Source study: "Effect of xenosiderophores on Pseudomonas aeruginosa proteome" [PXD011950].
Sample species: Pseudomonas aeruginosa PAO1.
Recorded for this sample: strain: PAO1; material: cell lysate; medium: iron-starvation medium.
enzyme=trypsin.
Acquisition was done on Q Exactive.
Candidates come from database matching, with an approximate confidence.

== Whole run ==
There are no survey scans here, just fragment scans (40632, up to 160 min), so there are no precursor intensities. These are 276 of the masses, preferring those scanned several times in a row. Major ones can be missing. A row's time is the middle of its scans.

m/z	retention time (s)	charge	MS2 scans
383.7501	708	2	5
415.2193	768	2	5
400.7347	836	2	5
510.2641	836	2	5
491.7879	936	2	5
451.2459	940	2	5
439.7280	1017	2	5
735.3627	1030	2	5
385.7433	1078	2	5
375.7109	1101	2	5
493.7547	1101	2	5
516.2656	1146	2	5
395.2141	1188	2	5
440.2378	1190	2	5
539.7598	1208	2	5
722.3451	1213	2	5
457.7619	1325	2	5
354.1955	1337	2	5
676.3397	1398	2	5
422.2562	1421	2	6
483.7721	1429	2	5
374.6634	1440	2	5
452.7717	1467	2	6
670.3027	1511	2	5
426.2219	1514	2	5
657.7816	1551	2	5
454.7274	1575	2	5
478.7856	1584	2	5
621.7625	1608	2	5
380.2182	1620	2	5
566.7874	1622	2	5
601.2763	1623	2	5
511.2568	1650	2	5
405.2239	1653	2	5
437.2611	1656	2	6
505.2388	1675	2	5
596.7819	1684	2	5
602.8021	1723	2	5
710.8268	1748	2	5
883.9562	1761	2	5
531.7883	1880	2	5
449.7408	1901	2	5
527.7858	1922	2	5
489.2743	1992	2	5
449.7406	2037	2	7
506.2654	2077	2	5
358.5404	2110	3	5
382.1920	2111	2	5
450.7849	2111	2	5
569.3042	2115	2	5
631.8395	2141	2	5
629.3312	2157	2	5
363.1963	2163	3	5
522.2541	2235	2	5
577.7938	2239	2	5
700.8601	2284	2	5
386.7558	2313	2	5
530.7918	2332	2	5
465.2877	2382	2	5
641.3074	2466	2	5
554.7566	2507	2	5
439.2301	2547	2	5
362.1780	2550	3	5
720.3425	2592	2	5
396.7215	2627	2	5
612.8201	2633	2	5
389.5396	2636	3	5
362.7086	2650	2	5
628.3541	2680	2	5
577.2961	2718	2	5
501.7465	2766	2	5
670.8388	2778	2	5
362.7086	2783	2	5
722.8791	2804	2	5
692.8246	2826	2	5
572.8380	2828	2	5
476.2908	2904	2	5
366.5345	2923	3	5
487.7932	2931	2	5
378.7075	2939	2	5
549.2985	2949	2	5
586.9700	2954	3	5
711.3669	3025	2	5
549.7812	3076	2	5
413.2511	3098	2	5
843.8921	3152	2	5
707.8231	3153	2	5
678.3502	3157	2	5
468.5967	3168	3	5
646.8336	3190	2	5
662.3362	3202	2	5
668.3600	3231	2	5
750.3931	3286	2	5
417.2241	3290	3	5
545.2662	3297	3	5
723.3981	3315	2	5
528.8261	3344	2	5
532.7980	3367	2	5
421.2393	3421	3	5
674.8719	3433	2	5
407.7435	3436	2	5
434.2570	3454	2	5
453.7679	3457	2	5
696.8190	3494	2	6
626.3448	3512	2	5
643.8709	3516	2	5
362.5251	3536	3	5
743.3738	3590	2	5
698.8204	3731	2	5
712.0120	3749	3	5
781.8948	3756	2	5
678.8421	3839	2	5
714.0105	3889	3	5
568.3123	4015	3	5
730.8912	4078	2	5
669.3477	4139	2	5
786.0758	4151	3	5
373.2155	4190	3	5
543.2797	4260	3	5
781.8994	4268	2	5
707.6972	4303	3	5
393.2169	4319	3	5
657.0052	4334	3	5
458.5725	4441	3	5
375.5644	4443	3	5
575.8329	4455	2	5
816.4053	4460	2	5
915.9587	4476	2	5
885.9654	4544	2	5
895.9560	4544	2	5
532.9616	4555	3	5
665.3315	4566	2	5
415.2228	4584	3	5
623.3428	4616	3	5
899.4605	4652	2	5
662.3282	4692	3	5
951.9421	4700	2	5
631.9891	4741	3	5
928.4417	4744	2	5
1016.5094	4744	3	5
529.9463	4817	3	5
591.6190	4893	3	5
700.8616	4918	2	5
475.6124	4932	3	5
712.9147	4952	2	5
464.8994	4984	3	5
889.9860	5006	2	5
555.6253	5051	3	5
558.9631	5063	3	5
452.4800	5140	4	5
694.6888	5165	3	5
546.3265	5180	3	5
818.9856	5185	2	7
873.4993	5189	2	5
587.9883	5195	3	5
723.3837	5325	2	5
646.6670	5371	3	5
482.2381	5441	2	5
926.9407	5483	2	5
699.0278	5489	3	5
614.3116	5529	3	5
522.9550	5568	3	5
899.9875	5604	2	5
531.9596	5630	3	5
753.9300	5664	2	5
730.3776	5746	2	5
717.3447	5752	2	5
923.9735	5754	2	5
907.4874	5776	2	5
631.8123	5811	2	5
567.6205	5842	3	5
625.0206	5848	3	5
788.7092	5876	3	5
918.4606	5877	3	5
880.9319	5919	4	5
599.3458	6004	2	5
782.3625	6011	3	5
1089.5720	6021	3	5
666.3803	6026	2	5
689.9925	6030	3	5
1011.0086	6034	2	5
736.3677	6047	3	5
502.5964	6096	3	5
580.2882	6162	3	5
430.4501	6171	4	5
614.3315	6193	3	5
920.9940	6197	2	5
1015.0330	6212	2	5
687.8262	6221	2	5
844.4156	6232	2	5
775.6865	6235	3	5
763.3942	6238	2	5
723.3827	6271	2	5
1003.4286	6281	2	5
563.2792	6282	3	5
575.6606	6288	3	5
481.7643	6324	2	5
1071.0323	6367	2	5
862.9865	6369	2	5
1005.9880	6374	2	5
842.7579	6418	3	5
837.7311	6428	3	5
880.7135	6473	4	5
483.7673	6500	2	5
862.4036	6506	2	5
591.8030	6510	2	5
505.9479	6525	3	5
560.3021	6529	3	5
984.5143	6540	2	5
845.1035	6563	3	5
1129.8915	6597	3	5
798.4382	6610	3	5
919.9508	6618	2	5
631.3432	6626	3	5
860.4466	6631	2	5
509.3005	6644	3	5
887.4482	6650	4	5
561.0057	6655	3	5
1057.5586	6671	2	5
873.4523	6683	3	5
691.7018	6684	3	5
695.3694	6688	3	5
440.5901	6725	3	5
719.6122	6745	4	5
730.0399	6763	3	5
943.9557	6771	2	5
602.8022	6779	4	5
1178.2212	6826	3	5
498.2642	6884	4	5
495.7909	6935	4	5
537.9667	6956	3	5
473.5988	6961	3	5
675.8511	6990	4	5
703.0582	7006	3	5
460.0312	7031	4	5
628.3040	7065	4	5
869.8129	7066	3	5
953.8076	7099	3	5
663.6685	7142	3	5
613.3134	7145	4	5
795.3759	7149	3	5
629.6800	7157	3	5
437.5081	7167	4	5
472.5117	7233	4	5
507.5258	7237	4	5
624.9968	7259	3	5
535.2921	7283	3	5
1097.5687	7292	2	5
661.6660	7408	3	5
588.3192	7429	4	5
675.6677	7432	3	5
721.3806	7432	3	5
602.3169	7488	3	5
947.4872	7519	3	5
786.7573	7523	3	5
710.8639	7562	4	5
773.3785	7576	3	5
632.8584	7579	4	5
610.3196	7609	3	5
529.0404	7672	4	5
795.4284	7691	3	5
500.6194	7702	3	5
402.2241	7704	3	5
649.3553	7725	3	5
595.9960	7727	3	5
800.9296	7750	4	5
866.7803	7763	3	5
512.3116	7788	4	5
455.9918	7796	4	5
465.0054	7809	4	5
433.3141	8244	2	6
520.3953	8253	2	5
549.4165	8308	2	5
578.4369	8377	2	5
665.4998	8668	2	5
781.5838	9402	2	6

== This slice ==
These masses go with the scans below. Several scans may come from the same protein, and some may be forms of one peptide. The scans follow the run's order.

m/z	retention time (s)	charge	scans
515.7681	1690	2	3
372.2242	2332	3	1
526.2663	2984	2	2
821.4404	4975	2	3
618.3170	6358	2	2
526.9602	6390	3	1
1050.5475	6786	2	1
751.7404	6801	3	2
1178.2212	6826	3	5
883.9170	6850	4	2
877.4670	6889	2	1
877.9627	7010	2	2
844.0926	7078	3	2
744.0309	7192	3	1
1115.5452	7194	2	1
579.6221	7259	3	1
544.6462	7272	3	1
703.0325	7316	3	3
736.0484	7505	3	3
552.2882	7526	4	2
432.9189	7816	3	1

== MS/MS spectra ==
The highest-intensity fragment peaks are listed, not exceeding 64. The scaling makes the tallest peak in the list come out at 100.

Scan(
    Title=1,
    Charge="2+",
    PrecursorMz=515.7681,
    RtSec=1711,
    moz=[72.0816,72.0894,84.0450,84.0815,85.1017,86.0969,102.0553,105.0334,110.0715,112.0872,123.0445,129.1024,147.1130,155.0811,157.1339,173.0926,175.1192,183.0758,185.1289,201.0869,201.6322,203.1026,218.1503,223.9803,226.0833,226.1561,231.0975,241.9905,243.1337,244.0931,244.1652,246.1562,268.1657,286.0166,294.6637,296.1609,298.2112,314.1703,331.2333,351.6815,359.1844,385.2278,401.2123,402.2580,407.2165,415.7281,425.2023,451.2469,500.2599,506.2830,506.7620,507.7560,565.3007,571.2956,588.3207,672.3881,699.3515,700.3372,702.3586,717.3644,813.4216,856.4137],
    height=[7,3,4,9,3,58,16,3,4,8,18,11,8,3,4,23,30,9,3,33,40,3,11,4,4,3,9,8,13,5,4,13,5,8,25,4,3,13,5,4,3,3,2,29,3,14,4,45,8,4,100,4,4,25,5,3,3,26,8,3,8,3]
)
Proposed sequence: EALEADRAR (near certain)
Protein: Ribonuclease E (rne, Q9HZM8)
Peak annotations:
175.12: y1
246.16: y2
402.26: y3
588.32: y5
294.66: y5²⁺
717.36: y6
359.18: y6²⁺
415.73: y7²⁺
451.25: y8²⁺
201.09: b2
314.17: b3
856.41: b8
385.23: y3-NH3
500.26: y4-NH3
571.30: y5-NH3
699.35: y6-H2O
700.34: y6-NH3
813.42: y7-NH3
407.22: y7-NH3²⁺
183.08: b2-H2O
296.16: b3-H2O
425.20: b4-H2O
102.06: a1
173.09: a2
506.76: precursor-H2O²⁺
157.13: int. AL-CO
185.13: int. AL
243.13: int. LE
84.05: immonium E-H2O
86.10: immonium L/I
112.09: immonium R-NH3

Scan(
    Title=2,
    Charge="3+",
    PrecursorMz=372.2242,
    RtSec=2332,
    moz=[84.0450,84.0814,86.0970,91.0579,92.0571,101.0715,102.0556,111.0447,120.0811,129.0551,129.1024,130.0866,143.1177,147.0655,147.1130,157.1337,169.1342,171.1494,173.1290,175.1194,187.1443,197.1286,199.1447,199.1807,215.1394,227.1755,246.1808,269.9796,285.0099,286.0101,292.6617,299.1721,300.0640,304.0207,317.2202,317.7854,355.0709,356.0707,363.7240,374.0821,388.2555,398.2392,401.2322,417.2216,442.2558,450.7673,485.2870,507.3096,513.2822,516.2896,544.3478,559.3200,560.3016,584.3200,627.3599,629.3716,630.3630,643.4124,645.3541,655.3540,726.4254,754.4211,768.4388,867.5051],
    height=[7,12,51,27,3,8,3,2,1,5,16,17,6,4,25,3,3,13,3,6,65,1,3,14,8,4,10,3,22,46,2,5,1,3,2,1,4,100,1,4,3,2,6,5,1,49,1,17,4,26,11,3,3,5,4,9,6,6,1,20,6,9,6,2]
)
Proposed sequence: TLVRQEAAVK (near certain)
Protein: Ribonuclease E (rne, Q9HZM8)
Peak annotations:
147.11: y1
246.18: y2
317.22: y3
388.26: y4
645.35: y6
401.23: y7²⁺
450.77: y8²⁺
507.31: y9²⁺
215.14: b2
129.10: y1-H2O
130.09: y1-NH3
442.26: y8-NH3²⁺
197.13: b2-H2O
187.14: a2
513.28: int. VRQE
84.05: immonium E-H2O
84.08: immonium K-NH3
86.10: immonium L/I
101.07: immonium Q
102.06: immonium E

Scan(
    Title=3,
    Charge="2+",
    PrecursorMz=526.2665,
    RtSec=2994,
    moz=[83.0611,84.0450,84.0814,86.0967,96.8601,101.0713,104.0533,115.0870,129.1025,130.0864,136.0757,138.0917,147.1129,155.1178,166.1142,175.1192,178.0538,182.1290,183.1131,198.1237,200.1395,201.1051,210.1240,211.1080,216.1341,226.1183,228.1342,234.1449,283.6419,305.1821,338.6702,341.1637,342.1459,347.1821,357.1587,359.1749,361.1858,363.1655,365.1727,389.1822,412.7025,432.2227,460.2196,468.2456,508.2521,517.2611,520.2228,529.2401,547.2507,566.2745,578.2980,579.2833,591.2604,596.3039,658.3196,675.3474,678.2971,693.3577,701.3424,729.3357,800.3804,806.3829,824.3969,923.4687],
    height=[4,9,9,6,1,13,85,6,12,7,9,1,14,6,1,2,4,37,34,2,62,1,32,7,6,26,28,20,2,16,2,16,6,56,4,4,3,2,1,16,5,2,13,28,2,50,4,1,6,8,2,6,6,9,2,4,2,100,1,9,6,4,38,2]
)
Proposed sequence: QVMPQYASK (near certain)
Protein: Ribonuclease E (rne, Q9HZM8)
Peak annotations:
147.11: y1
234.14: y2
305.18: y3
468.25: y4
596.30: y5
693.36: y6
347.18: y6²⁺
824.40: y7
412.70: y7²⁺
923.47: y8
228.13: b2
359.17: b3
129.10: y1-H2O
130.09: y1-NH3
216.13: y2-H2O
578.30: y5-H2O
579.28: y5-NH3
675.35: y6-H2O
338.67: y6-NH3²⁺
806.38: y7-H2O
210.12: b2-H2O
211.11: b2-NH3
341.16: b3-H2O
342.15: b3-NH3
566.27: b5-H2O
729.34: b6-H2O
800.38: b7-H2O
101.07: a1
200.14: a2
517.26: precursor-H2O²⁺
198.12: int. PQ-CO
226.12: int. PQ
357.16: int. MPQ
363.17: int. QYA
389.18: int. PQY
460.22: int. PQYA
520.22: int. MPQY
547.25: int. PQYAS
84.05: immonium Q-NH3
84.08: immonium K-NH3
104.05: immonium M
136.08: immonium Y

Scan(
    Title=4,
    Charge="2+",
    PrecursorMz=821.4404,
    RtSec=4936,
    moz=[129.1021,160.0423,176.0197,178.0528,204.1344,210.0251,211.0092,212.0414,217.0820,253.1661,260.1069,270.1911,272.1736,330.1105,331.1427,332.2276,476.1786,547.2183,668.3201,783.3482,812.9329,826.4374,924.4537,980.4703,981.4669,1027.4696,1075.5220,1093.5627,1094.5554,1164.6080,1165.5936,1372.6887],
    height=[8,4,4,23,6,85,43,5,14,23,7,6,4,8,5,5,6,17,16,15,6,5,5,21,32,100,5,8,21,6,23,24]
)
Proposed sequence: LRPSLGETSGIVC[Carbamidomethyl]PR (toss-up)
Protein: Ribonuclease E (rne, Q9HZM8), if the peptide is right
Peak annotations:
272.17: y2
1075.52: y10
1372.69: y13
270.19: b2
253.17: b2-NH3
812.93: precursor-NH3²⁺

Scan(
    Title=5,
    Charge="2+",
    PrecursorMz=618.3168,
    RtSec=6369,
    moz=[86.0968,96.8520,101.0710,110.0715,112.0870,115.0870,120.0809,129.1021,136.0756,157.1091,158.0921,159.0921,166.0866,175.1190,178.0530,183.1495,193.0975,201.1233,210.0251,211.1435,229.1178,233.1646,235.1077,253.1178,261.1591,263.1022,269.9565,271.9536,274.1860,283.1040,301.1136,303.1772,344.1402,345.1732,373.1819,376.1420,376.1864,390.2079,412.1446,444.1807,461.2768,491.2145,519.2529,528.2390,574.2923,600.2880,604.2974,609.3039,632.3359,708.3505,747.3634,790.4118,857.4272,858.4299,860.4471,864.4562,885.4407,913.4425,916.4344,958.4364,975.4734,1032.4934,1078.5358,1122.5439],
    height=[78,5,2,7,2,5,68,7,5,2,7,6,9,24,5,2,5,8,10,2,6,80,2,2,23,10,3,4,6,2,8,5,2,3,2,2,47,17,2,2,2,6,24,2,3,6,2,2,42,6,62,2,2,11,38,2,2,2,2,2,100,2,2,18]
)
Proposed sequence: LFDLDIESGAR (near certain)
Protein: Ribonuclease E (rne, Q9HZM8)
Peak annotations:
175.12: y1
303.18: y3
390.21: y4
519.25: y5
632.34: y6
747.36: y7
860.45: y8
975.47: y9
1122.54: y10
261.16: b2
376.19: b3
604.30: b5
157.11: y1-H2O
158.09: y1-NH3
373.18: y4-NH3
233.16: a2
201.12: int. DL-CO
229.12: int. DL
235.11: int. FD-CO
263.10: int. FD
491.21: int. FDLD
86.10: immonium L/I
112.09: immonium R-NH3
120.08: immonium F

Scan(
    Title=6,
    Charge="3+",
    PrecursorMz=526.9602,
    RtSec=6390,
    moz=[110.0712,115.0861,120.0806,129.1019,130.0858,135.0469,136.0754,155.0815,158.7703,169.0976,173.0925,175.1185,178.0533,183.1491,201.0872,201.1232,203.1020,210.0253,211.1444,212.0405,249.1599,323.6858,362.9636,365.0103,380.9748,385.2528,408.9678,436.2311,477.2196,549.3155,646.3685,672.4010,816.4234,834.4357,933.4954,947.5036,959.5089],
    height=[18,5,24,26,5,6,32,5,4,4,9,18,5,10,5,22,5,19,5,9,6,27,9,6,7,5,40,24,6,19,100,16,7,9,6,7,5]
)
Proposed sequence: VKLYQDSVPLFNR (near certain)
Protein: Ribonuclease E (rne, Q9HZM8)
Peak annotations:
175.12: y1
436.23: y3
549.32: y4
646.37: y5
323.69: y5²⁺
947.50: y8
834.44: b7
933.50: b8
211.14: b2-NH3
816.42: b7-H2O
120.08: immonium F
136.08: immonium Y

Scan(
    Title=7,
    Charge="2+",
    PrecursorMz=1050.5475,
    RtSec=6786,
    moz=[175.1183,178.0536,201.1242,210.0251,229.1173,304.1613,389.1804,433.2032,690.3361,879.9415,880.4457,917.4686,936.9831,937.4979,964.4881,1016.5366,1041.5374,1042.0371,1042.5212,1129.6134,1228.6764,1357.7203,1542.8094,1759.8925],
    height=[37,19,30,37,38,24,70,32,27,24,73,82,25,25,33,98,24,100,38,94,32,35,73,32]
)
Proposed sequence: EVLSEGQEVIVQVEKEER (near certain)
Protein: Ribonuclease E (rne, Q9HZM8)
Peak annotations:
175.12: y1
304.16: y2
433.20: y3
690.34: y5
917.47: y7
1016.54: y8
1129.61: y9
1228.68: y10
1357.72: y11
1542.81: y13
879.94: y15²⁺
229.12: b2
201.12: a2
1041.54: precursor-H2O²⁺
1042.04: precursor-NH3²⁺

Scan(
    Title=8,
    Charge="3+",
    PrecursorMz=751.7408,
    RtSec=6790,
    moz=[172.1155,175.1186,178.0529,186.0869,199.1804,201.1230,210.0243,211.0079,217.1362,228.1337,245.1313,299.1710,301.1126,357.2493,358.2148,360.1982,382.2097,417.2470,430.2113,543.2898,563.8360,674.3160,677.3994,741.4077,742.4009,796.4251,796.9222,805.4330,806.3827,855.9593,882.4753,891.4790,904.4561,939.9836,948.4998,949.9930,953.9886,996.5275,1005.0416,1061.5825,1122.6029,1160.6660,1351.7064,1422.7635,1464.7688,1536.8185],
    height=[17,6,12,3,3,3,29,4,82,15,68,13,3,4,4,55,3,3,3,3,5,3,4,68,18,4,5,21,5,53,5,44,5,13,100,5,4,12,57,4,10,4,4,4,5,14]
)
Proposed sequence: MLINATQPEELRVALVDGQR (near certain)
Protein: Ribonuclease E (rne, Q9HZM8)
Peak annotations:
175.12: y1
360.20: y3
563.84: y10²⁺
741.41: y13²⁺
805.43: y14²⁺
855.96: y15²⁺
891.48: y16²⁺
948.50: y17²⁺
1005.04: y18²⁺
1061.58: y19²⁺
245.13: b2
358.21: b3
543.29: b5
1464.77: y13-NH3
796.43: y14-H2O²⁺
796.92: y14-NH3²⁺
882.48: y16-H2O²⁺
939.98: y17-NH3²⁺
996.53: y18-NH3²⁺
217.14: a2
186.09: int. NA
228.13: int. IN
299.17: int. INA
301.11: int. DGQ

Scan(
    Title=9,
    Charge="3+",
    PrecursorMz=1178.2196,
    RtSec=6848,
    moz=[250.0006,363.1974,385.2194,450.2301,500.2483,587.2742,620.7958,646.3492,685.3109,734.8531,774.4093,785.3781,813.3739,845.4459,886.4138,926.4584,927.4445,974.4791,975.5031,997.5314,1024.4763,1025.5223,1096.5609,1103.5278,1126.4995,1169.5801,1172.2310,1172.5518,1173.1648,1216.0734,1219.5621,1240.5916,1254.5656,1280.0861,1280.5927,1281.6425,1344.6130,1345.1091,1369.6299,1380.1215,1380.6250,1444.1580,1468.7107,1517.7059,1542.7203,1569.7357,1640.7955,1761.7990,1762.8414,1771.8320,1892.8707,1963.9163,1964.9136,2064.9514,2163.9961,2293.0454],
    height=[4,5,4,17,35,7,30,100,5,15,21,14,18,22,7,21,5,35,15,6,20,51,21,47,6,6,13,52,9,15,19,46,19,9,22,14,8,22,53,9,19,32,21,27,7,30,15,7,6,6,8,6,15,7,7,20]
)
Proposed sequence: LRDDSPELVAGQTSYEMATVEHEEAQPVSSTR (near certain)
Protein: Ribonuclease E (rne, Q9HZM8)
Peak annotations:
363.20: y3
450.23: y4
646.35: y6
774.41: y7
845.45: y8
974.48: y9
1103.53: y10
1240.59: y11
620.80: y11²⁺
1369.63: y12
685.31: y12²⁺
1468.71: y13
734.85: y13²⁺
1569.74: y14
785.38: y14²⁺
1640.80: y15
1771.83: y16
886.41: y16²⁺
1126.50: y20²⁺
1254.57: y23²⁺
385.22: b3
500.25: b4
587.27: b5
813.37: b7
926.46: b8
1025.52: b9
1096.56: b10
1281.64: b12
1892.87: b17
1963.92: b18
2064.95: b19
2164.00: b20
2293.05: b21
1280.09: b23²⁺
1344.61: b24²⁺
1380.12: b25²⁺
1444.16: b26²⁺
1024.48: b19-NH3²⁺
997.53: a9
1172.23: precursor-H2O³⁺
1172.55: precursor-NH3³⁺
1280.59: b23²⁺ 13C
1345.11: b24²⁺ 13C
1380.63: b25²⁺ 13C

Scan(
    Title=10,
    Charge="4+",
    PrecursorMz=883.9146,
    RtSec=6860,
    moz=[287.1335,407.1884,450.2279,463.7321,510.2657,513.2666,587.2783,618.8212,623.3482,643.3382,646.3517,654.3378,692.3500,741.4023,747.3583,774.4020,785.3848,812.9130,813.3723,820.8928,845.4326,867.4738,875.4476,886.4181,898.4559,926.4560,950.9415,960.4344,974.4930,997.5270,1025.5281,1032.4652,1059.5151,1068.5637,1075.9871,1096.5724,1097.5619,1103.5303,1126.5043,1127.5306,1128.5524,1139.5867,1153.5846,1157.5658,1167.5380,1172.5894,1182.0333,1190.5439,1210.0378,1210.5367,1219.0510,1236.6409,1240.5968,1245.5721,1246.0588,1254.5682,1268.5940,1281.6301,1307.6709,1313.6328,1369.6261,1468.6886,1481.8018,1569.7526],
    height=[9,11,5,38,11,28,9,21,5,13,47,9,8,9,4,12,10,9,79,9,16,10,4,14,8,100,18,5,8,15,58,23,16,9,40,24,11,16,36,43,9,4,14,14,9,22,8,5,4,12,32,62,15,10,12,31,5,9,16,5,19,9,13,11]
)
The same neutral mass as scan 9, in a different charge state and at about the same time. Recurring here: scan 9's y11, y12, y13, y14, y14²⁺, y16²⁺, y20²⁺ and y23²⁺.
Proposed sequence: LRDDSPELVAGQTSYEMATVEHEEAQPVSSTR (near certain)
Protein: Ribonuclease E (rne, Q9HZM8)
Peak annotations:
450.23: y4
646.35: y6
774.40: y7
845.43: y8
974.49: y9
1103.53: y10
1240.60: y11
1369.63: y12
1468.69: y13
1569.75: y14
785.38: y14²⁺
820.89: y15²⁺
886.42: y16²⁺
950.94: y17²⁺
1032.47: y18²⁺
1075.99: y19²⁺
1126.50: y20²⁺
1190.54: y21²⁺
1219.05: y22²⁺
1254.57: y23²⁺
587.28: b5
813.37: b7
407.19: b7²⁺
926.46: b8
463.73: b8²⁺
1025.53: b9
513.27: b9²⁺
1096.57: b10
1153.58: b11
1281.63: b12
1182.03: y21-NH3²⁺
1210.04: y22-H2O²⁺
1210.54: y22-NH3²⁺
1245.57: y23-H2O²⁺
1246.06: y23-NH3²⁺
997.53: a9
1068.56: a10
287.13: int. GQT

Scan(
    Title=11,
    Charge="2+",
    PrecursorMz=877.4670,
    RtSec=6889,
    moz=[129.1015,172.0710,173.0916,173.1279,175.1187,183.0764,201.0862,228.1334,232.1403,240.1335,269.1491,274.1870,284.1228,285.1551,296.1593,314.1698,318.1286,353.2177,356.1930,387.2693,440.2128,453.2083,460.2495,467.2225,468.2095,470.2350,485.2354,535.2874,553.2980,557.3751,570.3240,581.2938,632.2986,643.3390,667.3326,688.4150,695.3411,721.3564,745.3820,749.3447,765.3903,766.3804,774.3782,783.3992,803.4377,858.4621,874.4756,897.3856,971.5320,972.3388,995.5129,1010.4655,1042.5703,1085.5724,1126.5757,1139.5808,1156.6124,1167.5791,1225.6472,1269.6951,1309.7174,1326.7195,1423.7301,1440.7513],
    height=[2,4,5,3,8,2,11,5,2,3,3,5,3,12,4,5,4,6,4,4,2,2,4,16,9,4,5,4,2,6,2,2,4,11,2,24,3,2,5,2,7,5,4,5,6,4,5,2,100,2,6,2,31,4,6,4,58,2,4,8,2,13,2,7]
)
Proposed sequence: EALNGLNAPADMGLIVR (near certain)
Protein: Ribonuclease E (rne, Q9HZM8)
Peak annotations:
175.12: y1
274.19: y2
387.27: y3
557.38: y5
688.42: y6
803.44: y7
874.48: y8
971.53: y9
1042.57: y10
1156.61: y11
1269.70: y12
1326.72: y13
1440.75: y14
201.09: b2
314.17: b3
485.24: b5
783.40: b8
1139.58: y11-NH3
1423.73: y14-NH3
183.08: b2-H2O
296.16: b3-H2O
467.22: b5-H2O
468.21: b5-NH3
581.29: b6-NH3
695.34: b7-NH3
765.39: b8-H2O
173.09: a2
172.07: int. NG
228.13: int. LN
240.13: int. APA
284.12: int. PAD
285.16: int. LNG
356.19: int. ALNG
Likely interfering peptide: ANQSEVMHIIGDVEGR, charge 2, m/z 877.93; its peaks: y2 232.14, y4 460.25, y6 632.30, y7 745.38, y8 858.46, b8 897.39, b9 1010.47

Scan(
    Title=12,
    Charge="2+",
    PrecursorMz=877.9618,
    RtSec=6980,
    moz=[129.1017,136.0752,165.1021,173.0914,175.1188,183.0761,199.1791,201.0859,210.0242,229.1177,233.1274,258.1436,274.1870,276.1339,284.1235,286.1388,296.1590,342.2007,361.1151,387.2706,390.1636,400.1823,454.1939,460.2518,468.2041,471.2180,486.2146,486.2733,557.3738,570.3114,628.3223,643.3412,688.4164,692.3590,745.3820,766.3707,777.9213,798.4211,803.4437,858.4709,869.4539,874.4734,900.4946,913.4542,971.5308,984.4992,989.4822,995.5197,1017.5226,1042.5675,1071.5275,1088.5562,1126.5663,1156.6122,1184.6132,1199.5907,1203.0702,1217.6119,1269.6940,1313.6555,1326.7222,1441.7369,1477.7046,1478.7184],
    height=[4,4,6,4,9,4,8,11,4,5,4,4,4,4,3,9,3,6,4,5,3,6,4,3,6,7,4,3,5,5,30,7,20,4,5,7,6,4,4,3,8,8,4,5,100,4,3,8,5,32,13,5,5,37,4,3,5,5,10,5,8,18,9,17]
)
Compared with scan 11, the neutral mass is about 0.99 Da heavier. Shared peaks include that scan's y6, y7, y8, y9, y10, y11, y12 and y13. Moved by the same mass: that scan's b5 to 486.21, y14 to 1441.74.
Proposed sequence: EALN[Deamidated]GLNAPADMGLIVR (near certain)
Protein: Ribonuclease E (rne, Q9HZM8)
Peak annotations:
175.12: y1
274.19: y2
387.27: y3
557.37: y5
688.42: y6
803.44: y7
874.47: y8
971.53: y9
486.27: y9²⁺
1042.57: y10
1156.61: y11
1269.69: y12
1326.72: y13
1441.74: y14
777.92: y15²⁺
201.09: b2
486.21: b5
183.08: b2-H2O
296.16: b3-H2O
468.20: b5-H2O
766.37: b8-H2O
173.09: a2
229.12: int. LN[Deamidated]
284.12: int. PAD
286.14: int. LN[Deamidated]G
400.18: int. N[Deamidated]GLN

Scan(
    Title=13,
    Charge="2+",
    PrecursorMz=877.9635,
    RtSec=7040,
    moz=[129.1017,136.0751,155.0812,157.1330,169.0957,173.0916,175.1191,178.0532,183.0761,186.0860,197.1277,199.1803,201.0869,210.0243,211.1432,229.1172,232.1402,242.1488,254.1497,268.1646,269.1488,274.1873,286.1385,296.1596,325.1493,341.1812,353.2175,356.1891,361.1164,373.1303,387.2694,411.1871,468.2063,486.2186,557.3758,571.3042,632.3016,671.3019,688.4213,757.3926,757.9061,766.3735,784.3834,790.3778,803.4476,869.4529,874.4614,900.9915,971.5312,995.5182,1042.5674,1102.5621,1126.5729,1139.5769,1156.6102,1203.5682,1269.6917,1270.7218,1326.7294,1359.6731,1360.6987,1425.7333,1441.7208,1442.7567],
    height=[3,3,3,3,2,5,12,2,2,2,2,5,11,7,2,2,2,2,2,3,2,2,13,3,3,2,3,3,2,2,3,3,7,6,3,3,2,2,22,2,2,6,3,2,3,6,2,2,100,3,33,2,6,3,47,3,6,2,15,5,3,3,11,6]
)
Same precursor as scan 12. The peaks in common include scan 12's y5, y6, y7, y9, y10, y11, y12 and y13.
Proposed sequence: EALN[Deamidated]GLNAPADMGLIVR (near certain)
Protein: Ribonuclease E (rne, Q9HZM8)
Peak annotations:
175.12: y1
274.19: y2
387.27: y3
557.38: y5
688.42: y6
803.45: y7
971.53: y9
1042.57: y10
1156.61: y11
1269.69: y12
1326.73: y13
201.09: b2
486.22: b5
784.38: b8
1139.58: y11-NH3
183.08: b2-H2O
296.16: b3-H2O
411.19: b4-H2O
468.21: b5-H2O
766.37: b8-H2O
173.09: a2
869.45: precursor-NH3²⁺
169.10: int. AP
186.09: int. NA
229.12: int. LN[Deamidated]
286.14: int. LN[Deamidated]G
356.19: int. GLNA

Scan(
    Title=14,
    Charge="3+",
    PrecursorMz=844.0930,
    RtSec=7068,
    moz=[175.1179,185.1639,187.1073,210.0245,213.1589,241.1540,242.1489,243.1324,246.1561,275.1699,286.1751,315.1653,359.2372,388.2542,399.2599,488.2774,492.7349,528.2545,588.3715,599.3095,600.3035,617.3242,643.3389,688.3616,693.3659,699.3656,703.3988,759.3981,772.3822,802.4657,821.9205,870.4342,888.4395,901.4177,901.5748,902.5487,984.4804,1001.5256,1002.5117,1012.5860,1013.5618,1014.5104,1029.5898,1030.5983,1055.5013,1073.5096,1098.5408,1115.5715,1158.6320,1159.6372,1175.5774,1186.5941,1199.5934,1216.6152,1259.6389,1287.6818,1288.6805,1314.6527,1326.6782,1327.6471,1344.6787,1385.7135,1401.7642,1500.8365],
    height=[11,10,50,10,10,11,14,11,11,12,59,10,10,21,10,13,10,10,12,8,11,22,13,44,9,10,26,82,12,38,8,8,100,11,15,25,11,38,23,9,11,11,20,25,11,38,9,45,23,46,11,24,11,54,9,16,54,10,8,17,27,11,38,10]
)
Proposed sequence: ATKGGDIEETALQTNLEAAEEIAR (near certain)
Protein: Ribonuclease E (rne, Q9HZM8)
Peak annotations:
175.12: y1
246.16: y2
359.24: y3
488.28: y4
617.32: y5
688.36: y6
759.40: y7
888.44: y8
1001.53: y9
1115.57: y10
1216.62: y11
1344.68: y12
643.34: b7
772.38: b8
901.42: b9
1073.51: b11
1186.59: b12
1314.65: b13
821.92: b16²⁺
599.31: y5-H2O
600.30: y5-NH3
870.43: y8-H2O
1098.54: y10-NH3
1199.59: y11-NH3
1327.65: y12-NH3
492.73: b10-H2O²⁺
1055.50: b11-H2O
528.25: b11-H2O²⁺
242.15: int. LQ
243.13: int. IE
Likely interfering peptide: SVVLEEQVVDTVLQK, charge 2, m/z 843.47; its peaks: b2 187.11, y2 275.17, b3 286.18, y3 388.25, b4 399.26, y5 588.37, y6 703.40, y7 802.47, y9 1029.59, y10 1158.63, y11 1287.68

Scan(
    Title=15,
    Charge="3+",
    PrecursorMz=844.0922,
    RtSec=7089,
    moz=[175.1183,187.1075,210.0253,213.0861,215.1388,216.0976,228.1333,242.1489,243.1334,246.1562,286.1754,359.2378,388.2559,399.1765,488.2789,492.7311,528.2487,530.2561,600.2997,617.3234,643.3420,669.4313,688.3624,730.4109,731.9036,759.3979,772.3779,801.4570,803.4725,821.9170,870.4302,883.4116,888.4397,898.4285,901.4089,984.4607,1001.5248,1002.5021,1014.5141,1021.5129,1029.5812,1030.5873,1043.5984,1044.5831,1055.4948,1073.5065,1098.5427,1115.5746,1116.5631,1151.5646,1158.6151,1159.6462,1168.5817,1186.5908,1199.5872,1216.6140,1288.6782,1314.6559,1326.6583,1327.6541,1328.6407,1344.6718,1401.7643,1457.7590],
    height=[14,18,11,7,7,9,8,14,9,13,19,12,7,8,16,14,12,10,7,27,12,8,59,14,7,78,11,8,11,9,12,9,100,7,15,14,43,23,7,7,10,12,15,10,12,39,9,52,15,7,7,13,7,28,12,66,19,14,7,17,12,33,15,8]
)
The same precursor as scan 14 and at about the same time. The peaks in common include that scan's y5, y6, y7, y8, y9, y10, y11 and y12.
Proposed sequence: ATKGGDIEETALQTNLEAAEEIAR (near certain)
Protein: Ribonuclease E (rne, Q9HZM8)
Peak annotations:
175.12: y1
246.16: y2
359.24: y3
488.28: y4
617.32: y5
688.36: y6
759.40: y7
888.44: y8
1001.52: y9
1115.57: y10
1216.61: y11
1344.67: y12
1457.76: y13
530.26: b6
643.34: b7
772.38: b8
1073.51: b11
1186.59: b12
1314.66: b13
821.92: b16²⁺
600.30: y5-NH3
870.43: y8-H2O
1098.54: y10-NH3
1199.59: y11-NH3
1326.66: y12-H2O
1327.65: y12-NH3
883.41: b9-H2O
984.46: b10-H2O
492.73: b10-H2O²⁺
1055.49: b11-H2O
528.25: b11-H2O²⁺
1168.58: b12-H2O
215.14: int. IE-CO
216.10: int. TN
228.13: int. NL
242.15: int. LQ
243.13: int. IE
286.18: int. TAL

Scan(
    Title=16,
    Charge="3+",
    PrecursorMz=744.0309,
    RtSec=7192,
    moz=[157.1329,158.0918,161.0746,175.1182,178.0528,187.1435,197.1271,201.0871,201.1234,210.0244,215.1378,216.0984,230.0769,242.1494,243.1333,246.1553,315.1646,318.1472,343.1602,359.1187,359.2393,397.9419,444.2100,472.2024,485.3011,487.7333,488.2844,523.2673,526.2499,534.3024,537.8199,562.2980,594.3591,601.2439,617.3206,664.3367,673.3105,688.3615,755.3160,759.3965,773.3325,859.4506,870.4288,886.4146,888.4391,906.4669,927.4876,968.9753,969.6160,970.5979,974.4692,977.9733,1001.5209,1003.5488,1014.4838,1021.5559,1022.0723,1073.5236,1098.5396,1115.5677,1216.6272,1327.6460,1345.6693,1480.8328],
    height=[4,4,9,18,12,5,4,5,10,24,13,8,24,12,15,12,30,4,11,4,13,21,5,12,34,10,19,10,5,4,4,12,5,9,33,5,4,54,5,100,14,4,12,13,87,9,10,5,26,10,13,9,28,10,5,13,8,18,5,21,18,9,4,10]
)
Relative to scan 15, the neutral mass is about 300.18 Da lighter. Shared peaks include that scan's y3, y4, y5, y6, y7, y8, y9 and y10. Shifted by that mass: that scan's b6 to 230.08 (b3 here), b7 to 343.16 (b4 here), b8 to 472.20 (b5 here), b11 to 773.33 (b8 here), b12 to 886.41 (b9 here).
Proposed sequence: GGDIEETALQTNLEAAEEIAR (near certain)
Protein: Ribonuclease E (rne, Q9HZM8)
Peak annotations:
175.12: y1
246.16: y2
359.24: y3
488.28: y4
617.32: y5
688.36: y6
759.40: y7
888.44: y8
1001.52: y9
1115.57: y10
230.08: b3
343.16: b4
472.20: b5
601.24: b6
773.33: b8
886.41: b9
158.09: y1-NH3
870.43: y8-H2O
1098.54: y10-NH3
1327.65: y12-NH3
755.32: b8-H2O
315.16: a4
444.21: a5
201.09: int. EA
215.14: int. IE-CO
216.10: int. TN
242.15: int. LQ
243.13: int. IE

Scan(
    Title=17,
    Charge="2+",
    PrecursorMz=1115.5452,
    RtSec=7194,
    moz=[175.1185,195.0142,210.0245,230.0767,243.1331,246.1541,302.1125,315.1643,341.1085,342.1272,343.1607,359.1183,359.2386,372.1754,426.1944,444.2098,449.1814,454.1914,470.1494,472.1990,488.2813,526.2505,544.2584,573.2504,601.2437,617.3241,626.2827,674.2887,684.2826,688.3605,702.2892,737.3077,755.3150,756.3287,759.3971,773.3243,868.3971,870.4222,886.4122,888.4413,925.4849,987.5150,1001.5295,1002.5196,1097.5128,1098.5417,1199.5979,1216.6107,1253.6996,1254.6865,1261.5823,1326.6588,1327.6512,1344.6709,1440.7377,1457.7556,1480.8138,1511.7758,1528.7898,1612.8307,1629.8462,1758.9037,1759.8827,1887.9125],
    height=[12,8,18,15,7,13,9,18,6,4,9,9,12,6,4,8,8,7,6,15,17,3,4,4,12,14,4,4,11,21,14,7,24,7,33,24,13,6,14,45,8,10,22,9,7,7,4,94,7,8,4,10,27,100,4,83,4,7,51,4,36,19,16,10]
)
Same neutral mass as scan 16, in a different charge state and at about the same time. The peaks in common include that scan's y2, y3, y4, y5, y6, y7, y8 and y9.
Proposed sequence: GGDIEETALQTNLEAAEEIAR (near certain)
Protein: Ribonuclease E (rne, Q9HZM8)
Peak annotations:
175.12: y1
246.15: y2
359.24: y3
488.28: y4
617.32: y5
688.36: y6
759.40: y7
888.44: y8
1001.53: y9
1216.61: y11
1344.67: y12
1457.76: y13
1528.79: y14
1629.85: y15
1887.91: y17
230.08: b3
343.16: b4
472.20: b5
601.24: b6
702.29: b7
773.32: b8
886.41: b9
870.42: y8-H2O
1098.54: y10-NH3
1199.60: y11-NH3
1326.66: y12-H2O
1327.65: y12-NH3
1440.74: y13-NH3
1511.78: y14-NH3
454.19: b5-H2O
684.28: b7-H2O
755.32: b8-H2O
868.40: b9-H2O
1097.51: b11-H2O
315.16: a4
444.21: a5
573.25: a6
243.13: int. IE
372.18: int. IEE

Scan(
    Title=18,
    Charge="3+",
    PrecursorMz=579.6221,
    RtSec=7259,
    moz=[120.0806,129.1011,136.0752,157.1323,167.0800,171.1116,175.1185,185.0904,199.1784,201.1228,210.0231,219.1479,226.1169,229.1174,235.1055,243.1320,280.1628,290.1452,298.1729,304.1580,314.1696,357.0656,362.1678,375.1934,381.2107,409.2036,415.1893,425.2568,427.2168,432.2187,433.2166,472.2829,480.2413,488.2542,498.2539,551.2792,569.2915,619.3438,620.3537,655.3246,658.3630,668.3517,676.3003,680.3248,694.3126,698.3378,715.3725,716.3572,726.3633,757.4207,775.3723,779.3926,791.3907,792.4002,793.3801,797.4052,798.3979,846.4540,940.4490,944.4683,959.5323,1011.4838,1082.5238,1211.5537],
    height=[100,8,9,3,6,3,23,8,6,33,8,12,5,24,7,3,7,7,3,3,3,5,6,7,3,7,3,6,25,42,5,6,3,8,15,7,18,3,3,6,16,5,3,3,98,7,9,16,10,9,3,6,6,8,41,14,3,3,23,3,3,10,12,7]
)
Proposed sequence: VEPSLEAAFVDFGAER (near certain)
Protein: Ribonuclease E (rne, Q9HZM8)
Peak annotations:
175.12: y1
304.16: y2
375.19: y3
432.22: y4
290.15: y5²⁺
694.31: y6
793.38: y7
940.45: y8
1011.48: y9
1082.52: y10
1211.55: y11
229.12: b2
655.32: b6
726.36: b7
797.41: b8
944.47: b9
415.19: y4-NH3
676.30: y6-H2O
775.37: y7-H2O
779.39: b8-H2O
201.12: a2
298.17: a3
167.08: int. PS-H2O
185.09: int. PS
243.13: int. LE
314.17: int. LEA
362.17: int. FVD
427.22: int. EPSL
498.25: int. PSLEA
569.29: int. PSLEAA
120.08: immonium F

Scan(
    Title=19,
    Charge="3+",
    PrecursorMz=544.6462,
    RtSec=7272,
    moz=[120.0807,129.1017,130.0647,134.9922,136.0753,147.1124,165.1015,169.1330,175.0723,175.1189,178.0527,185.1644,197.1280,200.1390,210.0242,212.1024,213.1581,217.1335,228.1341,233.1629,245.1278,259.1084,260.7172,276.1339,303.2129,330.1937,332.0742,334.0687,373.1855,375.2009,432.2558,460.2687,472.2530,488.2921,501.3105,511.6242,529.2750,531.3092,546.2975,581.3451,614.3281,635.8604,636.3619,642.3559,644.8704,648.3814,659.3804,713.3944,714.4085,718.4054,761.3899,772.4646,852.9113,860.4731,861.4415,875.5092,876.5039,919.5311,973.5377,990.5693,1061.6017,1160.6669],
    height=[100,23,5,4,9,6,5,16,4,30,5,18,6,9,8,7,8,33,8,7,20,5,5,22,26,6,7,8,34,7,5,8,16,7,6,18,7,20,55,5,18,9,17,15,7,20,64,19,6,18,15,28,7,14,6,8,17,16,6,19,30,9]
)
Proposed sequence: VPFQVAAFLLNEKR (near certain)
Protein: Ribonuclease E (rne, Q9HZM8)
Peak annotations:
175.12: y1
303.21: y2
432.26: y3
546.30: y4
659.38: y5
330.19: y5²⁺
772.46: y6
919.53: y7
460.27: y7²⁺
990.57: y8
1061.60: y9
531.31: y9²⁺
1160.67: y10
644.87: y11²⁺
718.41: y12²⁺
511.62: y13³⁺
197.13: b2
472.25: b4
642.36: b6
713.39: b7
860.47: b8
973.54: b9
529.28: y4-NH3
635.86: y11-H2O²⁺
636.36: y11-NH3²⁺
169.13: a2
200.14: int. QV-CO
217.13: int. PF-CO
228.13: int. QV
245.13: int. PF
276.13: int. FQ
373.19: int. PFQ
375.20: int. FQV
614.33: int. PFQVAA
120.08: immonium F

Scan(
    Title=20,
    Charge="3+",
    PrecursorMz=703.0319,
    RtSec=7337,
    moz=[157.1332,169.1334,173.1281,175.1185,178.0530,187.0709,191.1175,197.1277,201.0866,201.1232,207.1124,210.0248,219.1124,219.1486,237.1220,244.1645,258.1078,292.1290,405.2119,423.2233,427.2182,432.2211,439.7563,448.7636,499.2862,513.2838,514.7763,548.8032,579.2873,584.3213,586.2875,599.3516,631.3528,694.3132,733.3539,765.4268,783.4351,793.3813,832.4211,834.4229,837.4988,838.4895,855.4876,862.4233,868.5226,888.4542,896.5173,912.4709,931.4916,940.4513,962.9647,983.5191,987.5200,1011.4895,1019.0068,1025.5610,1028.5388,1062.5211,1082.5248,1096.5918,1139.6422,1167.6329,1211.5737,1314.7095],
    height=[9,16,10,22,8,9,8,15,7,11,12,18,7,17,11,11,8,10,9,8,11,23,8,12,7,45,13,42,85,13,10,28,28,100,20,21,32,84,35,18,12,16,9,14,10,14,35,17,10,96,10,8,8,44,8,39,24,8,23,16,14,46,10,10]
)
Compared with scan 18, this peptide measures about 370.23 Da heavier. Shared peaks include that scan's y1, y4, y6, y7, y8, y9, y10 and y11. Shifted by that mass: scan 18's b2 to 599.35 (b5 here), b6 to 1025.56 (b9 here), b7 to 1096.59 (b10 here), b8 to 1167.63 (b11 here), b9 to 1314.71 (b12 here).
Proposed sequence: ITRVEPSLEAAFVDFGAER (near certain)
Protein: Ribonuclease E (rne, Q9HZM8)
Peak annotations:
175.12: y1
432.22: y4
579.29: y5
694.31: y6
793.38: y7
940.45: y8
1011.49: y9
1082.52: y10
1211.57: y11
599.35: b5
783.44: b7
896.52: b8
448.76: b8²⁺
1025.56: b9
513.28: b9²⁺
1096.59: b10
548.80: b10²⁺
1167.63: b11
584.32: b11²⁺
1314.71: b12
197.13: b2-H2O
765.43: b7-H2O
439.76: b8-H2O²⁺
868.52: a8
1139.64: a11
173.13: int. SL-CO
191.12: int. AF-CO
201.09: int. EA
201.12: int. SL
219.11: int. AF
258.11: int. GAE
427.22: int. EPSL

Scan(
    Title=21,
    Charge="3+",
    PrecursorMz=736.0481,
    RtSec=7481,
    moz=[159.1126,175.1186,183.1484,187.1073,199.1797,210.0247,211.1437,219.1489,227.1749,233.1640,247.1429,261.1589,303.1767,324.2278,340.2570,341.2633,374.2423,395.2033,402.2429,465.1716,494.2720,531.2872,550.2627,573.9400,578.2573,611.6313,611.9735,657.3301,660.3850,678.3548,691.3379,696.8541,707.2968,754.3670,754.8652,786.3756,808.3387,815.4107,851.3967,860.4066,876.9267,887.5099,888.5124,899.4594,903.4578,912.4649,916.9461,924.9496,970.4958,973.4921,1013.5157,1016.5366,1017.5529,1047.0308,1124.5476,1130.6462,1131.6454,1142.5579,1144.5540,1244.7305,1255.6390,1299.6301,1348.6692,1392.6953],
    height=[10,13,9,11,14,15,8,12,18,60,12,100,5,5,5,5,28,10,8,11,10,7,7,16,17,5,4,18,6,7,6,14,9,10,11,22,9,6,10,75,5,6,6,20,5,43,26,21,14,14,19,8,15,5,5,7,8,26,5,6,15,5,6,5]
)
Proposed sequence: IFILPDDHLETPHFEVQR (near certain)
Protein: Ribonuclease E (rne, Q9HZM8)
Peak annotations:
175.12: y1
303.18: y2
402.24: y3
531.29: y4
678.35: y5
815.41: y6
912.46: y7
1013.52: y8
1142.56: y9
1255.64: y10
1392.70: y11
696.85: y11²⁺
754.37: y12²⁺
860.41: y14²⁺
916.95: y15²⁺
611.63: y15³⁺
973.49: y16²⁺
1047.03: y17²⁺
261.16: b2
374.24: b3
1124.55: y9-H2O
851.40: y14-H2O²⁺
233.16: a2
183.15: int. LP-CO
199.18: int. IL-CO
211.14: int. LP
227.17: int. IL
324.23: int. ILP
465.17: int. PDDH
578.26: int. PDDHL
707.30: int. PDDHLE
754.87: y12²⁺ 13C

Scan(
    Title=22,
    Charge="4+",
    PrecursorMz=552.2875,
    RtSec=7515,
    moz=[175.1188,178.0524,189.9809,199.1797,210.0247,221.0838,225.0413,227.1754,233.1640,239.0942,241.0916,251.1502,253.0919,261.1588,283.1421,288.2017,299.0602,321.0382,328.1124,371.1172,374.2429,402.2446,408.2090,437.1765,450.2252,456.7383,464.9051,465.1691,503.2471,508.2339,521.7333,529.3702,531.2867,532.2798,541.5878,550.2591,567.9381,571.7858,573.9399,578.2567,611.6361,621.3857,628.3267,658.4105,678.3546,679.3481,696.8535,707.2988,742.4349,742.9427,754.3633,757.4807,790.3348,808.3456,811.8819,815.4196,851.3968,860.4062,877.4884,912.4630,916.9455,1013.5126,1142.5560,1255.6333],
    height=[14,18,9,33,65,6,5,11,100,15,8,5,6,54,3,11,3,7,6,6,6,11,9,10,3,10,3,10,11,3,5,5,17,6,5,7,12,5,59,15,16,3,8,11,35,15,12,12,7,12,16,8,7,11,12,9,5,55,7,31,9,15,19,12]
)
The same neutral mass as scan 21, in a different charge state. The peaks in common include that scan's y8, y9, y10, y11²⁺, y12²⁺, y14²⁺, y15²⁺ and y15³⁺.
Proposed sequence: IFILPDDHLETPHFEVQR (near certain)
Protein: Ribonuclease E (rne, Q9HZM8)
Peak annotations:
175.12: y1
402.24: y3
531.29: y4
678.35: y5
815.42: y6
408.21: y6²⁺
912.46: y7
456.74: y7²⁺
1013.51: y8
1142.56: y9
571.79: y9²⁺
1255.63: y10
628.33: y10²⁺
696.85: y11²⁺
464.91: y11³⁺
754.36: y12²⁺
503.25: y12³⁺
811.88: y13²⁺
541.59: y13³⁺
860.41: y14²⁺
573.94: y14³⁺
916.95: y15²⁺
611.64: y15³⁺
261.16: b2
374.24: b3
851.40: y14-H2O²⁺
233.16: a2
199.18: int. IL-CO
227.18: int. IL
251.15: int. HL
253.09: int. DH
328.11: int. PDD
465.17: int. PDDH
578.26: int. PDDHL
707.30: int. PDDHLE

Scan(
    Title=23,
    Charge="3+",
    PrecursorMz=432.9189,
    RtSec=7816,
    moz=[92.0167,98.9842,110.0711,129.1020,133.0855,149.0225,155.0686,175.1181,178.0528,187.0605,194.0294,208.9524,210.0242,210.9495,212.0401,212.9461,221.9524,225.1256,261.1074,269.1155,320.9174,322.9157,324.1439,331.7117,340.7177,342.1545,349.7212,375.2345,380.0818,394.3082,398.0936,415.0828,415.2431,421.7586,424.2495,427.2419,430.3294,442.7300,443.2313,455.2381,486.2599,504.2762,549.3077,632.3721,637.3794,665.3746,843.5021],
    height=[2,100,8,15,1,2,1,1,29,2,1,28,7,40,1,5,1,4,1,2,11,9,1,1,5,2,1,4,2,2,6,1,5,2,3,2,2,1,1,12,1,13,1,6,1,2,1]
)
Proposed sequence: HGFLPLKEISR (near certain)
Protein: Ribonuclease E (rne, Q9HZM8)
Peak annotations:
175.12: y1
375.23: y3
504.28: y4
632.37: y5
421.76: y7²⁺
342.15: b3
455.24: b4
665.37: b6
486.26: y4-H2O
324.14: b3-H2O
637.38: a6
427.24: precursor-NH3³⁺
110.07: immonium H

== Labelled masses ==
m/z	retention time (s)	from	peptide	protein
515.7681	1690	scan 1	EALEADRAR	rne
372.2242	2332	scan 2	TLVRQEAAVK	rne
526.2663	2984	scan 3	QVMPQYASK	rne
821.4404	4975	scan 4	LRPSLGETSGIVC[Carbamidomethyl]PR (uncertain)	rne, if the peptide is right
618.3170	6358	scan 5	LFDLDIESGAR	rne
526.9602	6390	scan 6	VKLYQDSVPLFNR	rne
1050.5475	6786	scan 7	EVLSEGQEVIVQVEKEER	rne
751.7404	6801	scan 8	MLINATQPEELRVALVDGQR	rne
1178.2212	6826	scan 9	LRDDSPELVAGQTSYEMATVEHEEAQPVSSTR	rne
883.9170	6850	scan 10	LRDDSPELVAGQTSYEMATVEHEEAQPVSSTR	rne
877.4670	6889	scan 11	EALNGLNAPADMGLIVR	rne
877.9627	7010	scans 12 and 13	EALN[Deamidated]GLNAPADMGLIVR	rne
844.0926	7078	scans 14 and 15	ATKGGDIEETALQTNLEAAEEIAR	rne
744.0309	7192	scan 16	GGDIEETALQTNLEAAEEIAR	rne
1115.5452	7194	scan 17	GGDIEETALQTNLEAAEEIAR	rne
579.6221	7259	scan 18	VEPSLEAAFVDFGAER	rne
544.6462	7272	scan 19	VPFQVAAFLLNEKR	rne
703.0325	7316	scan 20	ITRVEPSLEAAFVDFGAER	rne
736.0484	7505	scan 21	IFILPDDHLETPHFEVQR	rne
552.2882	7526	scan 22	IFILPDDHLETPHFEVQR	rne
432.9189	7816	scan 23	HGFLPLKEISR	rne

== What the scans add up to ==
- Scans 1, 2, 3, 5, 6, 7, 8, 9, 10, 11, 12, 13, 14, 15, 16, 17, 18, 19, 20, 21, 22 and 23: 16 peptides of Ribonuclease E (rne, Q9HZM8). These scans cover residues 4-34, 46-75, 90-107, 151-167, 244-265, 306-329, 362-370, 440-453 and 467-526 of its 1057 residues. Scan 4 may belong here too.